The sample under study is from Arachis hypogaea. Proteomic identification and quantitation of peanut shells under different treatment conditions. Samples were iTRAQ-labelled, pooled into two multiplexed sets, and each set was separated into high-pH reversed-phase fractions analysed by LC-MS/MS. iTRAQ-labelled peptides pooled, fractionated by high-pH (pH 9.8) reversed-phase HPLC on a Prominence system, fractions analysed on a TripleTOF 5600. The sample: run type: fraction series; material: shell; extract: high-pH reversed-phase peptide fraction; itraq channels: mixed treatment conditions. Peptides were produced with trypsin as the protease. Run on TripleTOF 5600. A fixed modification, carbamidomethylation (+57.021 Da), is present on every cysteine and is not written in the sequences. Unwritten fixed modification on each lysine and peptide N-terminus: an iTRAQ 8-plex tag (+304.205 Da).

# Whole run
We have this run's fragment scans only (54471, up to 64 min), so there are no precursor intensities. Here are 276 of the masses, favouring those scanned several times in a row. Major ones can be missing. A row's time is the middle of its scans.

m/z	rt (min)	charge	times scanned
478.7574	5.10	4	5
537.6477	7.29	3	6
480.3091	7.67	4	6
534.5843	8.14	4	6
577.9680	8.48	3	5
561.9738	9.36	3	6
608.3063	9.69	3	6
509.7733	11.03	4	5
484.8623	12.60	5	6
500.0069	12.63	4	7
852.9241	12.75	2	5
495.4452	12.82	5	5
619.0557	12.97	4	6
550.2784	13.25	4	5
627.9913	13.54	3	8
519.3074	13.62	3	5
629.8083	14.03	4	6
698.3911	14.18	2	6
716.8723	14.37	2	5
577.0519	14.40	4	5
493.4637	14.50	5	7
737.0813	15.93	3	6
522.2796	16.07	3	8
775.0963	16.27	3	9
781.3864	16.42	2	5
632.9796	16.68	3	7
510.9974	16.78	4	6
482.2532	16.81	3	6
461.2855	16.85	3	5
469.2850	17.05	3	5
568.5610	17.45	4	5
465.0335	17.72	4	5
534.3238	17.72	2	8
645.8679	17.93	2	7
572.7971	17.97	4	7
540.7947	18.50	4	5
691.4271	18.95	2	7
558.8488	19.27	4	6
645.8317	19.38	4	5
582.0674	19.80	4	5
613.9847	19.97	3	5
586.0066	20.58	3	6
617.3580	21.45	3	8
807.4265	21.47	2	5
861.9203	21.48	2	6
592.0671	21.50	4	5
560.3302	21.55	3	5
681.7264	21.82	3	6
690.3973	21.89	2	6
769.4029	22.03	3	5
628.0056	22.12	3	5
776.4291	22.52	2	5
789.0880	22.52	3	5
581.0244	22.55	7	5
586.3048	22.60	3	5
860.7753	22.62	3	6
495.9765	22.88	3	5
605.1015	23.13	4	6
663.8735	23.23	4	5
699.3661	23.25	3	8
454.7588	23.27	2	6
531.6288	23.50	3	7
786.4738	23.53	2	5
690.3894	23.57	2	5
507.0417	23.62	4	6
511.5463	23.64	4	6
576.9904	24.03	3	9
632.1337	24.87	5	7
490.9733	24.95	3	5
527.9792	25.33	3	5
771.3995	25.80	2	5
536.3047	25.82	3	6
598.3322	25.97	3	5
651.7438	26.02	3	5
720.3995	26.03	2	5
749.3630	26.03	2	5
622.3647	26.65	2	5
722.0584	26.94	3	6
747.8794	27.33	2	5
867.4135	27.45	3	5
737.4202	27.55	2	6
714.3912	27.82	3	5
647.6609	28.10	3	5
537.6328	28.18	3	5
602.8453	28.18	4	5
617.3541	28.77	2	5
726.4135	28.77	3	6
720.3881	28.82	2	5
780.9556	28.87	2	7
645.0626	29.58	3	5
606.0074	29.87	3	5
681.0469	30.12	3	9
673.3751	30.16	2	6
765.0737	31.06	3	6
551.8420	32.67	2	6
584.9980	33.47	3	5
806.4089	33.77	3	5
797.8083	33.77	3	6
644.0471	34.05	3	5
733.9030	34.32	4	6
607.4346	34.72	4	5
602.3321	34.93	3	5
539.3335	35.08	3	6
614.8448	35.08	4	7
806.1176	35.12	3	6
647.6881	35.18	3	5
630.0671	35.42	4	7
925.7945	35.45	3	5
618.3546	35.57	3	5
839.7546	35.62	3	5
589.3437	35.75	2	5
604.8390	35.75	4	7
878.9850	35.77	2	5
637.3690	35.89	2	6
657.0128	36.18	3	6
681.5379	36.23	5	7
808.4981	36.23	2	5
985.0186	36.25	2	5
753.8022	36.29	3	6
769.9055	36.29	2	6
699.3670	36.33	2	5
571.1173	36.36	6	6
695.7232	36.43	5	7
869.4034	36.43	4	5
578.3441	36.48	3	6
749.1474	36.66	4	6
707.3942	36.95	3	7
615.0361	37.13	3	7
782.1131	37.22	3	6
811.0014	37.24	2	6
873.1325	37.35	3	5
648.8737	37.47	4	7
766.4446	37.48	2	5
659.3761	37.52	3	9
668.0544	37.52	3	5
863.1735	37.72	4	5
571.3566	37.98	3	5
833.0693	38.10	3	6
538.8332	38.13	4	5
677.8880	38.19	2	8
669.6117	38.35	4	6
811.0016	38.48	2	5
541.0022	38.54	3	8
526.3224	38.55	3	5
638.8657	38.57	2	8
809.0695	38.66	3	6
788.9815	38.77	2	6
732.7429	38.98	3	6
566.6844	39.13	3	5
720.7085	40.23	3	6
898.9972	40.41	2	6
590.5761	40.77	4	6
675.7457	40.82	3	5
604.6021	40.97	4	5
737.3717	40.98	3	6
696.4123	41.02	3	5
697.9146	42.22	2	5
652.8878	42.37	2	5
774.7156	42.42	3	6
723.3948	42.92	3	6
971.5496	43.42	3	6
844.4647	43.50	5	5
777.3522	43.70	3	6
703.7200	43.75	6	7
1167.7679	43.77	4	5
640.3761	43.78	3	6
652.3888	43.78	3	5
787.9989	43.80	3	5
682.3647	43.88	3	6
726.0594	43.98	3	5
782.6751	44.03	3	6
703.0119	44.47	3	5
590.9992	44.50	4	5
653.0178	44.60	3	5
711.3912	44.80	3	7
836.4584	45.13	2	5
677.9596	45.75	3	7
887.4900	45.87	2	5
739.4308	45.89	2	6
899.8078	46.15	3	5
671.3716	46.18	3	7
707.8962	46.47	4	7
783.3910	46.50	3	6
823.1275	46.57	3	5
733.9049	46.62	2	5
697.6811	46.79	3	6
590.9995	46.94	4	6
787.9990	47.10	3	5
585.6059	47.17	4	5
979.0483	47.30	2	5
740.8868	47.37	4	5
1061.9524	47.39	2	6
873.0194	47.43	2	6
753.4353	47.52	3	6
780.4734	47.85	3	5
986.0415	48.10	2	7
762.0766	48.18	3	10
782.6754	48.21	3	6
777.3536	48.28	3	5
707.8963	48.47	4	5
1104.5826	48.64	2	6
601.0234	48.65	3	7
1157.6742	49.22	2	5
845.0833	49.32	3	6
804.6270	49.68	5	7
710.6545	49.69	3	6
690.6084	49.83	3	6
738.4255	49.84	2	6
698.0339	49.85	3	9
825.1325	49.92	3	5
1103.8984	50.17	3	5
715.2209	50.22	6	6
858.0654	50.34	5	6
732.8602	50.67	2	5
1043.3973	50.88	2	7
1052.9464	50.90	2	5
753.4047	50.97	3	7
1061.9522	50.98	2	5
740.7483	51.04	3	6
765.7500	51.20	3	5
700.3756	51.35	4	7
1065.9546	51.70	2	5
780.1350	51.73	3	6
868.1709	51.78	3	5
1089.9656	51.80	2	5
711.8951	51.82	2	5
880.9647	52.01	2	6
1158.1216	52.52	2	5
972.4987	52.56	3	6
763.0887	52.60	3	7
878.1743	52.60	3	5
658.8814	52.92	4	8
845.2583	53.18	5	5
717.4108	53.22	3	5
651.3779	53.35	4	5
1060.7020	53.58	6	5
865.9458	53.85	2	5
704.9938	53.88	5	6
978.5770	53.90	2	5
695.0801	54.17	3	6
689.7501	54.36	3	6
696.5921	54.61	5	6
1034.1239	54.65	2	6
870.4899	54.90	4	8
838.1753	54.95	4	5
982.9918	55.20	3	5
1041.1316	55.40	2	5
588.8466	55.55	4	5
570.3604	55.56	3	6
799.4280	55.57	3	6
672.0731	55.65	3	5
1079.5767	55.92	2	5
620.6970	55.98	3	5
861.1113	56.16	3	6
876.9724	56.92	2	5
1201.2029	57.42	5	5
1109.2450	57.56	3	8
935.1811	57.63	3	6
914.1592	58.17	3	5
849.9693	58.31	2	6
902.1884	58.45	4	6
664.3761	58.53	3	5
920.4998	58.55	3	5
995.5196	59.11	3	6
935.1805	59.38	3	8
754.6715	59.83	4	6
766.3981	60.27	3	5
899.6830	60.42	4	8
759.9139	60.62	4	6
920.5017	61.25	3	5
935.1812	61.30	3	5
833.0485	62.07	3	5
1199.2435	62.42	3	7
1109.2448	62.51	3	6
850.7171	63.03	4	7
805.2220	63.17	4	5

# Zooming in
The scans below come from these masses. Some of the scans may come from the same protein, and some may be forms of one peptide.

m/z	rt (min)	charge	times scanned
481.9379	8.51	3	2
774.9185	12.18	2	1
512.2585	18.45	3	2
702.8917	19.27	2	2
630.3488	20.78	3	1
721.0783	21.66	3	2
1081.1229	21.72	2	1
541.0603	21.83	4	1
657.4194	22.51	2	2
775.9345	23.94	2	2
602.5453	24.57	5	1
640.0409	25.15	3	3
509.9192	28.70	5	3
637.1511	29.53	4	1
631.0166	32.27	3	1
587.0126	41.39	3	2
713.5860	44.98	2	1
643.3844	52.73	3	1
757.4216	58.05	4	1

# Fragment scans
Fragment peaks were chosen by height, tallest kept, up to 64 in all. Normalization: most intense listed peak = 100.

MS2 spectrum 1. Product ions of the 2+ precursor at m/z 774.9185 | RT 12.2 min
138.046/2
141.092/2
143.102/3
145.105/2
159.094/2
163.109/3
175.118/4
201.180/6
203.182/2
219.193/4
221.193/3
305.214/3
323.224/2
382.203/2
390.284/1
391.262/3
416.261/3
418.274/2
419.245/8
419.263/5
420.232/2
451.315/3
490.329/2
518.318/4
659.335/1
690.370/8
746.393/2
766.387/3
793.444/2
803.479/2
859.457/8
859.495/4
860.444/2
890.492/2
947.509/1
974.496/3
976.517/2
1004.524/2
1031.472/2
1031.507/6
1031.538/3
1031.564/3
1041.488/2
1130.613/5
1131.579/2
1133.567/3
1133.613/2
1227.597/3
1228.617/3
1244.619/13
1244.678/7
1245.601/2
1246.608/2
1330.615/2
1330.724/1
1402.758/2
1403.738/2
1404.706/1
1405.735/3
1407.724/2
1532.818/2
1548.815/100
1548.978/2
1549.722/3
Peaks accounted for: 175.118 y1+ +R | 416.261 y3+ +LQ | 659.335 y6+ +GGE | 746.393 y7+ +S | 859.457 y8+ +L | 974.496 y9+ +D | 1031.507 y10+ +G | 419.263 b1+ +N | 518.318 b2+ +V | 690.370 b4+ +GD | 890.492 b6+ +LS | 947.509 b7+ +G | 1004.524 b8+ +G | 1133.567 b9+ +E | 391.262 a1+ | 490.329 a2+ | 1548.815 precursor+ | 305.214 intact tag
Proposed peptide: NVGDLSGGELQR (confident)
From: ABC transporter E family member (Ahy_Scaffold1g107279, A0A444WV33)

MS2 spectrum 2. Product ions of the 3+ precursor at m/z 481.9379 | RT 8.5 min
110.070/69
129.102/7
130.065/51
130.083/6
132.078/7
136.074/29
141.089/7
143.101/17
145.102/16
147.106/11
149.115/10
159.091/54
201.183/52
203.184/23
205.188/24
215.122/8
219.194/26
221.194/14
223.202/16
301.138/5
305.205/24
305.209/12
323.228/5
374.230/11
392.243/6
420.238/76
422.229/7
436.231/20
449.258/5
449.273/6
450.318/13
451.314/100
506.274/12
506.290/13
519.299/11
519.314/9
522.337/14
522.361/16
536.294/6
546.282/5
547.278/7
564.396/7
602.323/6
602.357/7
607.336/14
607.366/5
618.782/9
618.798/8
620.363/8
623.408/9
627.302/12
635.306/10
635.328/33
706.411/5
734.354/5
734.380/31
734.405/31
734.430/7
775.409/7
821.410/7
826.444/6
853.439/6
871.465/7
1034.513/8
Peaks accounted for: 451.314 y1+ +K | 522.361 y2+ +A | 623.408 y3+ +T | 392.243 b1+ +S | 449.273 b2+ +G | 506.290 b3+ +G | 635.328 b4+ +E | 821.410 b5+ +W | 607.336 a4+ | 159.091 Imm-W
Proposed peptide: SGGEWTAK (fairly confident)
From: 60S acidic ribosomal protein P3 (Ahy_A10g050391, A0A445B993)

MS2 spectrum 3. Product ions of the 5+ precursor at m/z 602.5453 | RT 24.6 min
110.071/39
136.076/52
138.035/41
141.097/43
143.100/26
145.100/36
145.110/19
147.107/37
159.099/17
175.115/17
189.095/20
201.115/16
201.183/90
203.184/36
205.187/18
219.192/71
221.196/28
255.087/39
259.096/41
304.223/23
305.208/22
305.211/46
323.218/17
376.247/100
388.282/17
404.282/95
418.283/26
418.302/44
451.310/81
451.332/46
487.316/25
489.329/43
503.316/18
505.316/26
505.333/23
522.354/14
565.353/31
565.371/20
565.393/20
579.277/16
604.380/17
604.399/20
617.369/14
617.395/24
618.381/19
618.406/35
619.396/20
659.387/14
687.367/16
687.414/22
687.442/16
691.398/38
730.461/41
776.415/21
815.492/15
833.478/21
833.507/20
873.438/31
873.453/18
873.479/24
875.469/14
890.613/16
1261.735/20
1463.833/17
Peaks accounted for: 451.310 y1+ +K | 890.613 y5+ | 503.316 y6++ +D | 1261.735 y9+ +NAA | 1463.833 y11+ +TT | 404.282 b1+ +V | 505.333 b2+ +T | 604.399 b3+ +V | 833.507 b5+ +TQ | 565.353 y8-H2O++ | 487.316 b2-H2O+ | 687.442 b4-H2O+ | 815.492 b5-H2O+ | 305.211 intact tag
Proposed peptide: VTVTQLAAAGNSGATTNAADVALRK (fairly confident)
From: RRM domain-containing protein (Ahy_A03g014797, A0A445DYM4)

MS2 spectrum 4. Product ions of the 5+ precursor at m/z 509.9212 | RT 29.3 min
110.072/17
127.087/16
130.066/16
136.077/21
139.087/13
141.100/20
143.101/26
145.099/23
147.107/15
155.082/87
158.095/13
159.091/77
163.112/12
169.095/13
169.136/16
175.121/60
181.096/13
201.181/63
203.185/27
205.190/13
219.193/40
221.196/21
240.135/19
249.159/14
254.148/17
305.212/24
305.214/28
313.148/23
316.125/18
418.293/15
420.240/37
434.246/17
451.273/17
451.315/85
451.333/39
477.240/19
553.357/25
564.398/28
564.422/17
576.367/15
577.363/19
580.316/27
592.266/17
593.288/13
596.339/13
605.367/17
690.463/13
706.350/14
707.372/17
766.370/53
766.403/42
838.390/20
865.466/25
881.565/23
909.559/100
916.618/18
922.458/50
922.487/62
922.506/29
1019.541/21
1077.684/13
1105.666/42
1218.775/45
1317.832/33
Peaks accounted for: 451.315 y1+ +K | 564.398 y2+ +L | 916.618 y6+ | 420.240 b1+ +N(+0.98) | 909.559 b3+ +GK | 1105.666 b5+ +PV | 1218.775 b6+ +L | 1317.832 b7+ +V | 881.565 a3+ | 1077.684 a5+ | 240.135 int(PAA) | 313.148 int(PTN) | 305.212 intact tag
Proposed peptide: N(+0.98)GKPVLVPTNPAALLK (confident)
From: Protoporphyrinogen oxidase (Ahy_B06g084835, A0A444YSV7)

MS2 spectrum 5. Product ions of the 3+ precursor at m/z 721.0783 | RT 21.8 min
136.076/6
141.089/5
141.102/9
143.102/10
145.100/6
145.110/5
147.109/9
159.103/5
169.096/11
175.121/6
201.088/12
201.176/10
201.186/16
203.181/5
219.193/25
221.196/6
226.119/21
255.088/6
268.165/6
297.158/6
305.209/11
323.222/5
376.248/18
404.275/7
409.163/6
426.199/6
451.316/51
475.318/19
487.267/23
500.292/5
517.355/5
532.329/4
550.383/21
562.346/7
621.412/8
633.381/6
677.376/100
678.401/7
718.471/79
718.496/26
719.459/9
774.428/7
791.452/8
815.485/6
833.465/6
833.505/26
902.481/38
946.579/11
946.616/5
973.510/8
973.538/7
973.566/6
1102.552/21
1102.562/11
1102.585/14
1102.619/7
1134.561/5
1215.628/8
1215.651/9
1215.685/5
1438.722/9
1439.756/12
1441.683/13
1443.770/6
Peaks accounted for: 451.316 y1+ +K | 550.383 y2+ +V | 621.412 y3+ +A | 718.471 y4+ +P | 833.505 y5+ +D | 946.579 y6+ +I | 376.248 b1+ +A | 475.318 b2+ +V | 562.346 b3+ +S | 677.376 b4+ +D | 774.428 b5+ +P | 902.481 b6+ +Q | 973.538 b7+ +A | 1102.562 b8+ +E | 1215.651 b9+ +L | 1443.770 b11+ +ID | 815.485 y5-H2O+ | 791.452 y12-H2O++ | 141.102 int(PA-CO) | 169.096 int(PA) | 201.088 int(AE) | 226.119 int(PQ) | 268.165 int(PAV) | 426.199 int(PQAE) | 305.209 intact tag
Proposed peptide: AVSDPQAELIDPAVK (confident)
From: a variant or close relative of NAD-dependent epimerase/dehydratase domain-containing protein (Ahy_B03g065406, A0A445A1J4)

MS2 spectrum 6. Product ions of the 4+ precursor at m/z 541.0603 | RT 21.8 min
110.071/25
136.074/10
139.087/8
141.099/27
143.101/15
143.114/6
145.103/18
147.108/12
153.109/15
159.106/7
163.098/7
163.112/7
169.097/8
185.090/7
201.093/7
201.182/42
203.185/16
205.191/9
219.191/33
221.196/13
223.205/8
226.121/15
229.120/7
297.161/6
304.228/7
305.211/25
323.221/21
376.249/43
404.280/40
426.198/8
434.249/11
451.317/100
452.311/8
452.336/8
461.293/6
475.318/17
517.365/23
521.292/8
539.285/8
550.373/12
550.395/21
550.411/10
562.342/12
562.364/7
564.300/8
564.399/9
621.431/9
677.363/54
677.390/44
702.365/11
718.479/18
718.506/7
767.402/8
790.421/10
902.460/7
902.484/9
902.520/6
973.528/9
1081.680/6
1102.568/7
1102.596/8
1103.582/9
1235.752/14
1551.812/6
The same neutral mass as scan 5, at another charge and at about the same time. The peaks in common include scan 5's b3+, b4+, b6+, b7+, b8+, y1+, y2+ and y4+.
Peaks accounted for: 451.317 y1+ +K | 550.395 y2+ +V | 621.431 y3+ +A | 718.479 y4+ +P | 376.249 b1+ +A | 475.318 b2+ +V | 562.342 b3+ +S | 677.390 b4+ +D | 902.484 b6+ +PQ | 973.528 b7+ +A | 1102.568 b8+ +E | 426.198 int(PQAE) | 539.285 int(PQAEL) | 305.211 intact tag
Proposed peptide: AVSDPQAELIDPAVK (confident)
From: a variant or close relative of NAD-dependent epimerase/dehydratase domain-containing protein (Ahy_B03g065406, A0A445A1J4)

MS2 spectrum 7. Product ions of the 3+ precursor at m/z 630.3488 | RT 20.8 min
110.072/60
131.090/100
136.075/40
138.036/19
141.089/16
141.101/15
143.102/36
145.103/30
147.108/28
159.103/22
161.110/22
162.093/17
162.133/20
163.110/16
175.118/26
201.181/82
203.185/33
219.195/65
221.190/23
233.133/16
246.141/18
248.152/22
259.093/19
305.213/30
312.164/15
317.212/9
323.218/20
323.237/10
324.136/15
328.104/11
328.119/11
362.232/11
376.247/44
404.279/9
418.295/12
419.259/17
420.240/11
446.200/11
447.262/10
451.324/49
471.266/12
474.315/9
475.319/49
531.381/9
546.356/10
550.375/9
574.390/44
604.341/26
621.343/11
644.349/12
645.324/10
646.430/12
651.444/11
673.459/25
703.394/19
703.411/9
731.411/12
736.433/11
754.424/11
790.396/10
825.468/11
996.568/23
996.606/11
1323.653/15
Peaks accounted for: 175.118 y1+ +R | 159.103 y3++ +AA | 471.266 y5+ +PG | 419.259 b1+ +N | 604.341 b3+ +QG | 703.411 b4+ +V | 754.424 y8-CH4SO+ | 825.468 y9-CH4SO+ | 305.213 intact tag
Proposed peptide: NQGVPSLASM(+15.99)LPGAAR (tentative)
From: ER membrane protein complex subunit 7 beta-sandwich domain-containing protein (Ahy_A08g040930, A0A445C138), if the peptide is right

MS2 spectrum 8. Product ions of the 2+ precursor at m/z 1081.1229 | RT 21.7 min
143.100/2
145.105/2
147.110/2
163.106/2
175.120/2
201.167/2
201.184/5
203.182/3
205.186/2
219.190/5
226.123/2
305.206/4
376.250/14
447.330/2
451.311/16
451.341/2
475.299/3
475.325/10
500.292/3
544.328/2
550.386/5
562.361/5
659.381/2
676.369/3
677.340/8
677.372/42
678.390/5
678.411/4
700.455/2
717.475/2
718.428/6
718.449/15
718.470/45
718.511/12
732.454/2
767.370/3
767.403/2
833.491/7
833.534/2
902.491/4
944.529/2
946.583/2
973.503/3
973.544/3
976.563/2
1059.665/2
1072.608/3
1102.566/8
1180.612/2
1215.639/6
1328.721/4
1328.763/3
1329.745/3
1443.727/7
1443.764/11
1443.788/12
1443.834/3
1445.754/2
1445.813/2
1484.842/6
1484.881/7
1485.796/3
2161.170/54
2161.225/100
Same neutral mass as scan 5, at another charge and at about the same time. Shared peaks include scan 5's b8+, b9+, b11+, y1+, y2+, y4+, y5+ and y6+.
Peaks accounted for: 451.311 y1+ +K | 550.386 y2+ +V | 718.470 y4+ +PA | 833.491 y5+ +D | 946.583 y6+ +I | 1059.665 y7+ +L | 1484.881 y11+ | 376.250 b1+ +A | 475.325 b2+ +V | 562.361 b3+ +S | 677.372 b4+ +D | 902.491 b6+ +PQ | 973.544 b7+ +A | 1102.566 b8+ +E | 1215.639 b9+ +L | 1328.721 b10+ +I | 1443.764 b11+ +D | 447.330 a2+ | 1072.608 precursor-NH3++ | 2161.225 precursor+
Proposed peptide: AVSDPQAELIDPAVK (confident)
From: a variant or close relative of NAD-dependent epimerase/dehydratase domain-containing protein (Ahy_B03g065406, A0A445A1J4)

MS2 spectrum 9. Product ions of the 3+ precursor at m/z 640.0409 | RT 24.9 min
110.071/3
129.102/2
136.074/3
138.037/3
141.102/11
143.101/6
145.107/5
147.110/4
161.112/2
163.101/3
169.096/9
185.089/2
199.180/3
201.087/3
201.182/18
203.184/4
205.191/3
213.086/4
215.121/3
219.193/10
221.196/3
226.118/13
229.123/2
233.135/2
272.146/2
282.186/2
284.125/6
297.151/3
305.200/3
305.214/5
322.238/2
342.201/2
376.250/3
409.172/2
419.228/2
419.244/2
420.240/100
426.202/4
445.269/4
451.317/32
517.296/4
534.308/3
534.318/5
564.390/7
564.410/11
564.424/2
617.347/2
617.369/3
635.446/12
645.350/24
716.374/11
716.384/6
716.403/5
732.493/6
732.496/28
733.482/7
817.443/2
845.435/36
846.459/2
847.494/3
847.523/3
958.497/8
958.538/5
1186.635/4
Peaks accounted for: 451.317 y1+ +K | 564.410 y2+ +I | 635.446 y3+ +A | 732.493 y4+ +P | 847.523 y5+ +D | 420.240 b1+ +D | 517.296 b2+ +P | 645.350 b3+ +Q | 716.384 b4+ +A | 845.435 b5+ +E | 958.497 b6+ +L | 1186.635 b8+ +ID | 617.347 a3+ | 817.443 a5+ | 141.102 int(PA-CO) | 169.096 int(PA) | 201.087 int(AE) | 213.086 int(DP) | 226.118 int(PQ) | 284.125 int(DPA) | 342.201 int(LID) | 426.202 int(PQAE) | 305.214 intact tag
Proposed peptide: DPQAELIDPAIK (tentative); or DPQAELLDPALK (tentative)
From: NAD-dependent epimerase/dehydratase domain-containing protein (Ahy_B03g065406, A0A445A1J4)

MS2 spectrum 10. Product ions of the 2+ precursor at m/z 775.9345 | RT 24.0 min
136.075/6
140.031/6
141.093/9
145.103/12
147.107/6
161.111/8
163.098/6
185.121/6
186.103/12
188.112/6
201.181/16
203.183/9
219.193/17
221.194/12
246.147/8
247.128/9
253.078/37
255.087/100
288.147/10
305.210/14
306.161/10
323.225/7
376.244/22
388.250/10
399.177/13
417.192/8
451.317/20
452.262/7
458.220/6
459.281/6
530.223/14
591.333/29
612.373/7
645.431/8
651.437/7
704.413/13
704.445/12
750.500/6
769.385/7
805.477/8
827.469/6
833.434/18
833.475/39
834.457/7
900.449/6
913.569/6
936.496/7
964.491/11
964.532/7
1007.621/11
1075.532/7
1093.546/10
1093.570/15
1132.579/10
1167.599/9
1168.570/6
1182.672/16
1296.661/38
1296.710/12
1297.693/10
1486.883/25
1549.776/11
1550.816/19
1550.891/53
Peaks accounted for: 451.317 y1+ +K | 651.437 y3+ +LS | 750.500 y4+ +V | 913.569 y5+ +Y | 900.449 b4+ | 1550.891 precursor+ | 136.075 Imm-Y | 305.210 intact tag
Proposed peptide: M(+15.99)WYVLSK (fairly confident)
From: NAD-dependent epimerase/dehydratase domain-containing protein (Ahy_B03g065406, A0A445A1J4)

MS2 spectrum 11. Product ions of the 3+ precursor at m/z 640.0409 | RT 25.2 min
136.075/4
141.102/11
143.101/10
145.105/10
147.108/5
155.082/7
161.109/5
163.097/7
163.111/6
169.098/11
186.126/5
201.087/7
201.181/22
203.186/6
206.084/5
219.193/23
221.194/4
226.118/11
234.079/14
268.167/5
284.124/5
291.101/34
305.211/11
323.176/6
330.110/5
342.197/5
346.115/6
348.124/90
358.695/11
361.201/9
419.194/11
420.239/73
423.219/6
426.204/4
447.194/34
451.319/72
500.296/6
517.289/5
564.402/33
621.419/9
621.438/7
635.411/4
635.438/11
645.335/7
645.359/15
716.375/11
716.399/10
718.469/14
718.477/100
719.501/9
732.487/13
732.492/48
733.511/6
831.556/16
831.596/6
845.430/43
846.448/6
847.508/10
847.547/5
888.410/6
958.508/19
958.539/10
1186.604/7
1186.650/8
Peaks accounted for: 451.319 y1+ +K | 564.402 y2+ +I | 635.438 y3+ +A | 732.492 y4+ +P | 847.508 y5+ +D | 500.296 y11+++ | 420.239 b1+ +D | 517.289 b2+ +P | 645.359 b3+ +Q | 716.399 b4+ +A | 845.430 b5+ +E | 958.508 b6+ +L | 1186.604 b8+ +ID | 284.124 int(DPA) | 305.211 intact tag
Proposed peptide: DPQAELIDPAIK (tentative); or DPQAELLDPALK (tentative)
From: NAD-dependent epimerase/dehydratase domain-containing protein (Ahy_B03g065406, A0A445A1J4)

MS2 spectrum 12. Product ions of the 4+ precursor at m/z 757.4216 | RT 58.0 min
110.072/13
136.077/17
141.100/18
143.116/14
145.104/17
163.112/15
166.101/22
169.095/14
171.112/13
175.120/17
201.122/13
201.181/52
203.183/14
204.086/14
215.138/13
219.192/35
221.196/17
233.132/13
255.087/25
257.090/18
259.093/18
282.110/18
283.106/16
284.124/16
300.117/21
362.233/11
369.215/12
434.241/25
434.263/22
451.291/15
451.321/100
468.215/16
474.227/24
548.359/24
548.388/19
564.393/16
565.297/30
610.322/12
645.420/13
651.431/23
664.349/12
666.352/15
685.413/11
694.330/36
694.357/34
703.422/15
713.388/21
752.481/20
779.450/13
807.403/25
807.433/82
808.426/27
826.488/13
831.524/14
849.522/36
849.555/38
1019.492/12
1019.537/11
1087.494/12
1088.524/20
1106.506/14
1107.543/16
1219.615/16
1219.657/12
Peaks accounted for: 451.321 y1+ +K | 564.393 y2+ +L | 651.431 y3+ +S | 752.481 y4+ +T | 849.522 y5+ +P | 434.263 b1+ +E | 565.297 b2+ +M | 694.330 b3+ +E | 807.433 b4+ +L | 1019.492 b6+ +PD | 1219.615 b8+ +SI | 831.524 y5-H2O+ | 1088.524 b7-H2O+ | 666.352 a3+ | 282.110 int(PDS-H2O) | 300.117 int(PDS)
Proposed peptide: EMELPDSILALEGNFTLPTSLK (confident)
From: BRO1 domain-containing protein (Ahy_A09g042126, A0A445BEV0)

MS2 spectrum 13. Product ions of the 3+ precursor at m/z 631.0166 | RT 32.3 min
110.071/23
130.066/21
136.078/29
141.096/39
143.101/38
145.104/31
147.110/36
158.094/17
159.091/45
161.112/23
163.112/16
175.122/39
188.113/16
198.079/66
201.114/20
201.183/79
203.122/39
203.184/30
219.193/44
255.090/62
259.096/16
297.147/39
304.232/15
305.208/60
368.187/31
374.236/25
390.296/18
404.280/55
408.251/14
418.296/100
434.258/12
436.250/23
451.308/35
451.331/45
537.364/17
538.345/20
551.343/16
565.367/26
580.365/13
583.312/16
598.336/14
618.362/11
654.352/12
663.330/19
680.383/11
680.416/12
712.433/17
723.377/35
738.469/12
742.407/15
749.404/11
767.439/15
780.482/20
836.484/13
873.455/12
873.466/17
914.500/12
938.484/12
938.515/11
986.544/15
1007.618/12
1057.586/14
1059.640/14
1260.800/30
Peaks accounted for: 938.515 y6+ | 436.250 b1+ +M | 583.312 b2+ +F | 654.352 b3+ +A | 723.377 b4-H2O+ | 408.251 a1+
Proposed peptide: MFASLVPDSSTK (tentative); or PAVM(+15.99)VGTEDRILNR (doubtful)
From: BRO1 domain-containing protein (Ahy_A09g042126, A0A445BEV0), if the peptide is right

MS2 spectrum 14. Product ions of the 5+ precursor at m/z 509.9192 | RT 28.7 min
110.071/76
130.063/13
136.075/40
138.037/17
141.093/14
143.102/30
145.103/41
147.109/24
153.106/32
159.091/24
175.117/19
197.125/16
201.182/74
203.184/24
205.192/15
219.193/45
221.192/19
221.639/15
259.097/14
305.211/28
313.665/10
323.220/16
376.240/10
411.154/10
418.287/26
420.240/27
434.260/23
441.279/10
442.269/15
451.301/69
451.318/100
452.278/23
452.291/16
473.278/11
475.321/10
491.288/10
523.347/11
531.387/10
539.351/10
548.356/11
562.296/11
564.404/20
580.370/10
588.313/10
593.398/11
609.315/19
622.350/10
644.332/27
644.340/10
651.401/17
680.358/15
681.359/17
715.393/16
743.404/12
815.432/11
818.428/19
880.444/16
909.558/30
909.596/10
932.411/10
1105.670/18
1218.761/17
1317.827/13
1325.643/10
Same precursor as scan 4. Recurring here: scan 4's b1+, b3+, b5+, b6+, b7+, y1+ and y2+.
Peaks accounted for: 451.318 y1+ +K | 564.404 y2+ +L | 420.240 b1+ +N(+0.98) | 909.558 b3+ +GK | 1105.670 b5+ +PV | 1218.761 b6+ +L | 1317.827 b7+ +V | 305.211 intact tag
Proposed peptide: N(+0.98)GKPVLVPTNPAALLK (leaning)
From: Protoporphyrinogen oxidase (Ahy_B06g084835, A0A444YSV7), if the peptide is right

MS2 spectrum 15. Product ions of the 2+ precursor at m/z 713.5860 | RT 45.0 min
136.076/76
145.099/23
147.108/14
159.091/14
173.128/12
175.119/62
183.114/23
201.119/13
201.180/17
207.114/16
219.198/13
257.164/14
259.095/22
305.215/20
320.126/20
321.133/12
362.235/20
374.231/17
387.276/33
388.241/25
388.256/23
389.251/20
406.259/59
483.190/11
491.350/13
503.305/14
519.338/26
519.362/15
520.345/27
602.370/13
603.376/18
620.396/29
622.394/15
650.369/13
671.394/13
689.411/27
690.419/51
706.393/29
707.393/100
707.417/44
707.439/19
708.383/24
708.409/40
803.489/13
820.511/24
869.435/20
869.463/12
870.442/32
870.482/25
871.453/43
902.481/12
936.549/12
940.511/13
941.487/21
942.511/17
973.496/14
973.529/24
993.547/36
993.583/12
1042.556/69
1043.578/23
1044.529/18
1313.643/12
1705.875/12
Peaks accounted for: no assignments
Proposed peptide: no reliable match

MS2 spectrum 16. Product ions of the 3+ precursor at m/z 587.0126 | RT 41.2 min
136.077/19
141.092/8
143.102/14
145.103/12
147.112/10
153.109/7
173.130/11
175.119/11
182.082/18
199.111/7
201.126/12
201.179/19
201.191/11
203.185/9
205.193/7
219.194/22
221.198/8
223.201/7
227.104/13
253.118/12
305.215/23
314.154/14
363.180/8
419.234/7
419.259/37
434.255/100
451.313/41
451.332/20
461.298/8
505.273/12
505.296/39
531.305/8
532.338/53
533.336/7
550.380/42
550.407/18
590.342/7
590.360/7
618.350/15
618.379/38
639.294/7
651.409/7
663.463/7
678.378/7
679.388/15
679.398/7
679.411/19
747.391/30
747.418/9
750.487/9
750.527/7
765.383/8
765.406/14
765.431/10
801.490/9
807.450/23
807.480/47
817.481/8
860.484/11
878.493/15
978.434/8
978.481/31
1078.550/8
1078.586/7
Peaks accounted for: 451.313 y1+ +K | 550.380 y2+ +V | 663.463 y3+ +I | 434.255 b1+ +E | 531.305 b2+ +P | 678.378 b3+ +F | 765.406 b4+ +S | 878.493 b5+ +I | 532.338 y7-H2O++ | 747.391 b4-H2O+ | 860.484 b5-H2O+ | 1078.550 b7-H2O+
Proposed peptide: EPFSIMSIVK (confident)
From: ER membrane protein complex subunit 7 beta-sandwich domain-containing protein (Ahy_A08g040930, A0A445C138)

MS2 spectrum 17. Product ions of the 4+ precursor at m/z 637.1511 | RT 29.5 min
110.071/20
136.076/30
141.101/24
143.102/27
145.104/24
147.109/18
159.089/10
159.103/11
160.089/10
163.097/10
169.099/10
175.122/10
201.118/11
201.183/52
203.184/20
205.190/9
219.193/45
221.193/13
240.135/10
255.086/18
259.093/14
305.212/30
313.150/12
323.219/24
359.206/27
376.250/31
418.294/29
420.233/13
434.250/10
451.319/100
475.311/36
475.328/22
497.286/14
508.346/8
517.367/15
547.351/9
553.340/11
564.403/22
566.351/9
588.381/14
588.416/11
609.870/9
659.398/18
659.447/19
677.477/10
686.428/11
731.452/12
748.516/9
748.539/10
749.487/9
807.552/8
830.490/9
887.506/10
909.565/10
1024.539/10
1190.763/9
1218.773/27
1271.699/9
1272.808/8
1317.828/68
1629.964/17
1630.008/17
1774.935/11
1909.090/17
Same neutral mass as scan 4, in a different charge state and at about the same time. The peaks in common include scan 4's b1+, b3+, b6+, b7+, y1+ and y2+.
Peaks accounted for: 451.319 y1+ +K | 564.403 y2+ +L | 677.477 y3+ +L | 748.516 y4+ +A | 566.351 y8++ | 420.233 b1+ +N(+0.98) | 909.565 b3+ +GK | 553.340 b5++ +PV | 1218.773 b6+ +L | 609.870 b6++ | 1317.828 b7+ +V | 1629.964 b10+ +PTN | 1190.763 a6+ | 313.150 int(PTN) | 305.212 intact tag
Proposed peptide: N(+0.98)GKPVLVPTNPAALLK (confident)
From: Protoporphyrinogen oxidase (Ahy_B06g084835, A0A444YSV7)

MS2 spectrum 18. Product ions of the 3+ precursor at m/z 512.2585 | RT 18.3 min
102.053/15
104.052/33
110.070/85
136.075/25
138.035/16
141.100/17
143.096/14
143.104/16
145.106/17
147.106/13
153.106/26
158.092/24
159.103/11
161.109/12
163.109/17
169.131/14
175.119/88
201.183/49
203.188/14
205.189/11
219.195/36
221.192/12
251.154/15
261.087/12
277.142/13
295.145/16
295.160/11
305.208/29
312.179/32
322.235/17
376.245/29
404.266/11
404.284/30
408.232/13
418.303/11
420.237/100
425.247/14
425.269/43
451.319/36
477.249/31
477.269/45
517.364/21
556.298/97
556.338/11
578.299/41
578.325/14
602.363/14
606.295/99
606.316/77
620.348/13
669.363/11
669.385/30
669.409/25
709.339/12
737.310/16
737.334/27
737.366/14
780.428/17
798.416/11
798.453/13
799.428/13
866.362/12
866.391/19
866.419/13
Peaks accounted for: 175.119 y1+ +R | 312.179 y2+ +H | 425.269 y3+ +L | 556.298 y4+ +M | 669.385 y5+ +L | 798.416 y6+ +E | 420.237 b1+ +D | 477.269 b2+ +G | 606.295 b3+ +E | 737.334 b4+ +M | 866.391 b5+ +E | 158.092 y1-NH3+ | 408.232 y3-NH3+ | 780.428 y6-H2O+ | 578.299 a3+ | 261.087 int(EM) | 102.053 Imm-E | 104.052 Imm-M | 110.070 Imm-H
Proposed peptide: DGEMELMLHR (confident)
From: Alpha-mannosidase (Ahy_A01g003960, A0A445EUB7)

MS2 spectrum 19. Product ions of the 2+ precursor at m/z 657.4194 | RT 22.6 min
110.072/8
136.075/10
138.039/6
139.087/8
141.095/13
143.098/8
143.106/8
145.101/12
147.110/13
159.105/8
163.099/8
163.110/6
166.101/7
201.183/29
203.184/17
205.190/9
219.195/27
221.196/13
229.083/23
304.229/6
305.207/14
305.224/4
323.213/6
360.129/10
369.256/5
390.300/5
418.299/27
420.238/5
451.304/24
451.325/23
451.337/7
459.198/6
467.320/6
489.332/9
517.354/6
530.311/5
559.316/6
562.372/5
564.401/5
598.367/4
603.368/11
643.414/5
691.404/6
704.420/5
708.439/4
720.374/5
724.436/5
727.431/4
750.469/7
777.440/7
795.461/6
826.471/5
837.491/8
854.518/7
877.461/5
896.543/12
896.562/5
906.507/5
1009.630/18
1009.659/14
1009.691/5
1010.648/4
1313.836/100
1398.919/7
Peaks accounted for: 451.325 y1+ +K | 564.401 y2+ +L | 896.543 y6+ | 418.299 b1+ +L | 489.332 b2+ +A | 603.368 b4+ +GG | 390.300 a1+ | 1313.836 precursor+
Proposed peptide: LAGGFLK (fairly confident)
From: Nodulin-related protein 1 (Ahy_B03g062506, A0A444ZUV7)

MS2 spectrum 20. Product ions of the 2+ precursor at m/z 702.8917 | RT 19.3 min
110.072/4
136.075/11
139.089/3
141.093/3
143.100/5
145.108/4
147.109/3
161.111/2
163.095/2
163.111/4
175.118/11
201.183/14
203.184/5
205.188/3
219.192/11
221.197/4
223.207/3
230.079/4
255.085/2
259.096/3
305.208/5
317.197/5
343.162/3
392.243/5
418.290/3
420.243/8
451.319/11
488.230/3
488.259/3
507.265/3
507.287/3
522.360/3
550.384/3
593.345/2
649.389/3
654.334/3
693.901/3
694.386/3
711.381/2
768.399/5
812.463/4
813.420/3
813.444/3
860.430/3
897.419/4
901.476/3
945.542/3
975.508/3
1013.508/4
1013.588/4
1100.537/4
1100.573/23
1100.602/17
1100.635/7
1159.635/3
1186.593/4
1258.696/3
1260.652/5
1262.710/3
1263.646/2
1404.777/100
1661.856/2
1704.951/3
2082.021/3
Peaks accounted for: 175.118 y1+ +R | 317.197 y3+ +AA | 593.345 y5+ +YL | 813.420 y7+ +GY | 507.265 y9++ +LS | 392.243 b1+ +S | 649.389 b4+ +LSG | 975.508 b6+ +YY | 1159.635 b8+ +LA | 693.901 precursor-H2O++ | 694.386 precursor-NH3++ | 1404.777 precursor+ | 136.075 Imm-Y
Proposed peptide: SLSGYYLAAR (fairly confident)
From: Alpha-mannosidase (Ahy_A01g003960, A0A445EUB7)

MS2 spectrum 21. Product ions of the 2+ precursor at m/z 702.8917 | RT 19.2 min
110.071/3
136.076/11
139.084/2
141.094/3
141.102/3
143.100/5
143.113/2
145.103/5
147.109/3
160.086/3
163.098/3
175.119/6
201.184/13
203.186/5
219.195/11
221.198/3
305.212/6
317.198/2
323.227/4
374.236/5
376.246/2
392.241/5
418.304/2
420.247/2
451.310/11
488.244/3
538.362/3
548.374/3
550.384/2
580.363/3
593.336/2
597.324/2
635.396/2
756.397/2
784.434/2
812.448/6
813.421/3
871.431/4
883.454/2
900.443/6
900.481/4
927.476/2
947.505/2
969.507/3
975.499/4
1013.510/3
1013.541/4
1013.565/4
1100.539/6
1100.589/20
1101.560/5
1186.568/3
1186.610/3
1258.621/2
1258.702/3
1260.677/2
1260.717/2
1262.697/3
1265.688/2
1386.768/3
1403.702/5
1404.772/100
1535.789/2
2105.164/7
The same precursor as scan 20 and at about the same time. Shared peaks include scan 20's b1+, b6+, y1+, y3+, y5+ and y7+.
Peaks accounted for: 175.119 y1+ +R | 317.198 y3+ +AA | 593.336 y5+ +YL | 756.397 y6+ +Y | 813.421 y7+ +G | 900.443 y8+ +S | 1013.541 y9+ +L | 392.241 b1+ +S | 812.448 b5+ | 975.499 b6+ +Y | 947.505 a6+ | 1404.772 precursor+ | 136.076 Imm-Y | 305.212 intact tag
Proposed peptide: SLSGYYLAAR (fairly confident)
From: Alpha-mannosidase (Ahy_A01g003960, A0A445EUB7)

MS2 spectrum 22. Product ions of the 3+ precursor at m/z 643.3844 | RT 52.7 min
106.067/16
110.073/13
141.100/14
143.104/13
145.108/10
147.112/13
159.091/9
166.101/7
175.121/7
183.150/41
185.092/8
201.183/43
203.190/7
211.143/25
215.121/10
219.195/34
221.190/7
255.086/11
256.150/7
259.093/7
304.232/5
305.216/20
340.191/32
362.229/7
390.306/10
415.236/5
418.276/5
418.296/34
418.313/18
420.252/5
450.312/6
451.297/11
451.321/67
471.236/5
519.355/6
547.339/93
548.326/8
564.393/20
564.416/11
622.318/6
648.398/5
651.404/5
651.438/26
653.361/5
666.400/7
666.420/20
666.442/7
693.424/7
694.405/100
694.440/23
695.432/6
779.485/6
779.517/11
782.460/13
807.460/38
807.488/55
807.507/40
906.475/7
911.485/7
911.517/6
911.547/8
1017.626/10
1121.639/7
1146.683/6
Peaks accounted for: 451.321 y1+ +K | 564.393 y2+ +L | 651.438 y3+ +S | 782.460 y4+ +M | 911.517 y5+ +E | 1121.639 y7+ +PL | 418.296 b1+ +L | 547.339 b2+ +E | 694.405 b3+ +F | 807.488 b4+ +I | 1017.626 b6+ +PL | 1146.683 b7+ +E | 390.306 a1+ | 666.420 a3+ | 183.150 int(IP-CO) | 211.143 int(IP)
Proposed peptide: LEFIPLEMSLK (confident)
From: a variant or close relative of NAD-dependent epimerase/dehydratase domain-containing protein (Ahy_B03g065406, A0A445A1J4)

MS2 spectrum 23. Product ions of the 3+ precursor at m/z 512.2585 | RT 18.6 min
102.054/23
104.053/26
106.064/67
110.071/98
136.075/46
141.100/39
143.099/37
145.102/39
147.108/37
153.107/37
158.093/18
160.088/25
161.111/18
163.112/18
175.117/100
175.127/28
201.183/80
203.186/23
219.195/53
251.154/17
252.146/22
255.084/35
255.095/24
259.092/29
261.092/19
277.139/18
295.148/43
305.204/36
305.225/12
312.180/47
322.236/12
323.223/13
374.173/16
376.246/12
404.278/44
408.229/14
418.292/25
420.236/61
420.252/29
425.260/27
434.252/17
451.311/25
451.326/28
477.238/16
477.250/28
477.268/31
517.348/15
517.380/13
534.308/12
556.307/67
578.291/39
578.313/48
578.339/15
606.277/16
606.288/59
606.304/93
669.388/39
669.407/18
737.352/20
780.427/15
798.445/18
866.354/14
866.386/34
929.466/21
Same precursor as scan 18 and at about the same time. The peaks in common include scan 18's b3+, b4+, b5+, y1+, y2+, y3+, y4+ and y5+.
Peaks accounted for: 175.117 y1+ +R | 312.180 y2+ +H | 425.260 y3+ +L | 556.307 y4+ +M | 669.388 y5+ +L | 798.445 y6+ +E | 929.466 y7+ +M | 420.236 b1+ +D | 477.268 b2+ +G | 606.304 b3+ +E | 737.352 b4+ +M | 866.386 b5+ +E | 158.093 y1-NH3+ | 295.148 y2-NH3+ | 408.229 y3-NH3+ | 780.427 y6-H2O+ | 578.313 a3+ | 374.173 int(MEL) | 102.054 Imm-E | 104.053 Imm-M | 110.071 Imm-H
Proposed peptide: DGEMELMLHR (confident)
From: Alpha-mannosidase (Ahy_A01g003960, A0A445EUB7)

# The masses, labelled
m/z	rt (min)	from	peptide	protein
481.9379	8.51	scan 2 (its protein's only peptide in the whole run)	SGGEWTAK	60S acidic ribosomal protein P3 (A0A445B993) (rests on one peptide)
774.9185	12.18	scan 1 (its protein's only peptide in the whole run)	NVGDLSGGELQR	ABC transporter E family member (A0A444WV33) (rests on one peptide)
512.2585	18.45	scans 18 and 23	DGEMELMLHR	Alpha-mannosidase (A0A445EUB7)
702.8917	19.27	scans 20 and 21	SLSGYYLAAR	Alpha-mannosidase (A0A445EUB7)
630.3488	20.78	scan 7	NQGVPSLASM(+15.99)LPGAAR (uncertain)	ER membrane protein complex subunit 7 beta-sandwich domain-containing protein (A0A445C138), if the peptide is right
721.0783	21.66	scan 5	AVSDPQAELIDPAVK	a variant or close relative of NAD-dependent epimerase/dehydratase domain-containing protein (A0A445A1J4)
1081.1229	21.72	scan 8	AVSDPQAELIDPAVK	a variant or close relative of NAD-dependent epimerase/dehydratase domain-containing protein (A0A445A1J4)
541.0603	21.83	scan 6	AVSDPQAELIDPAVK	a variant or close relative of NAD-dependent epimerase/dehydratase domain-containing protein (A0A445A1J4)
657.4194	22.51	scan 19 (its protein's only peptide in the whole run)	LAGGFLK	Nodulin-related protein 1 (A0A444ZUV7) (rests on one peptide)
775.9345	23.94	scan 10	M(+15.99)WYVLSK	NAD-dependent epimerase/dehydratase domain-containing protein (A0A445A1J4)
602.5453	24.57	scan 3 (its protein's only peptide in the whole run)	VTVTQLAAAGNSGATTNAADVALRK	RRM domain-containing protein (A0A445DYM4) (rests on one peptide)
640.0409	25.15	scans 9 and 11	DPQAELIDPAIK (I or L uncertain)	NAD-dependent epimerase/dehydratase domain-containing protein (A0A445A1J4)
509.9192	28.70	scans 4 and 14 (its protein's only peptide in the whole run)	N(+0.98)GKPVLVPTNPAALLK	Protoporphyrinogen oxidase (A0A444YSV7) (rests on one peptide)
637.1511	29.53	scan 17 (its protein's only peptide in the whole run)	N(+0.98)GKPVLVPTNPAALLK	Protoporphyrinogen oxidase (A0A444YSV7) (rests on one peptide)
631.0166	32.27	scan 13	MFASLVPDSSTK (uncertain)	BRO1 domain-containing protein (A0A445BEV0), if the peptide is right
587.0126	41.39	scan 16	EPFSIMSIVK	ER membrane protein complex subunit 7 beta-sandwich domain-containing protein (A0A445C138)
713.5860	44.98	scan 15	unassigned	-
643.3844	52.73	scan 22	LEFIPLEMSLK	a variant or close relative of NAD-dependent epimerase/dehydratase domain-containing protein (A0A445A1J4)
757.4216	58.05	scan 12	EMELPDSILALEGNFTLPTSLK	BRO1 domain-containing protein (A0A445BEV0)

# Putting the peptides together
- Scans 5, 6, 8, 9, 10, 11 and 22: 4 peptides of NAD-dependent epimerase/dehydratase domain-containing protein (Ahy_B03g065406, A0A445A1J4) or of its close relatives.
- Scans 18, 20, 21 and 23: 2 peptides of Alpha-mannosidase (Ahy_A01g003960, A0A445EUB7). These scans cover residues 397-406 and 822-831 of its 1031 residues.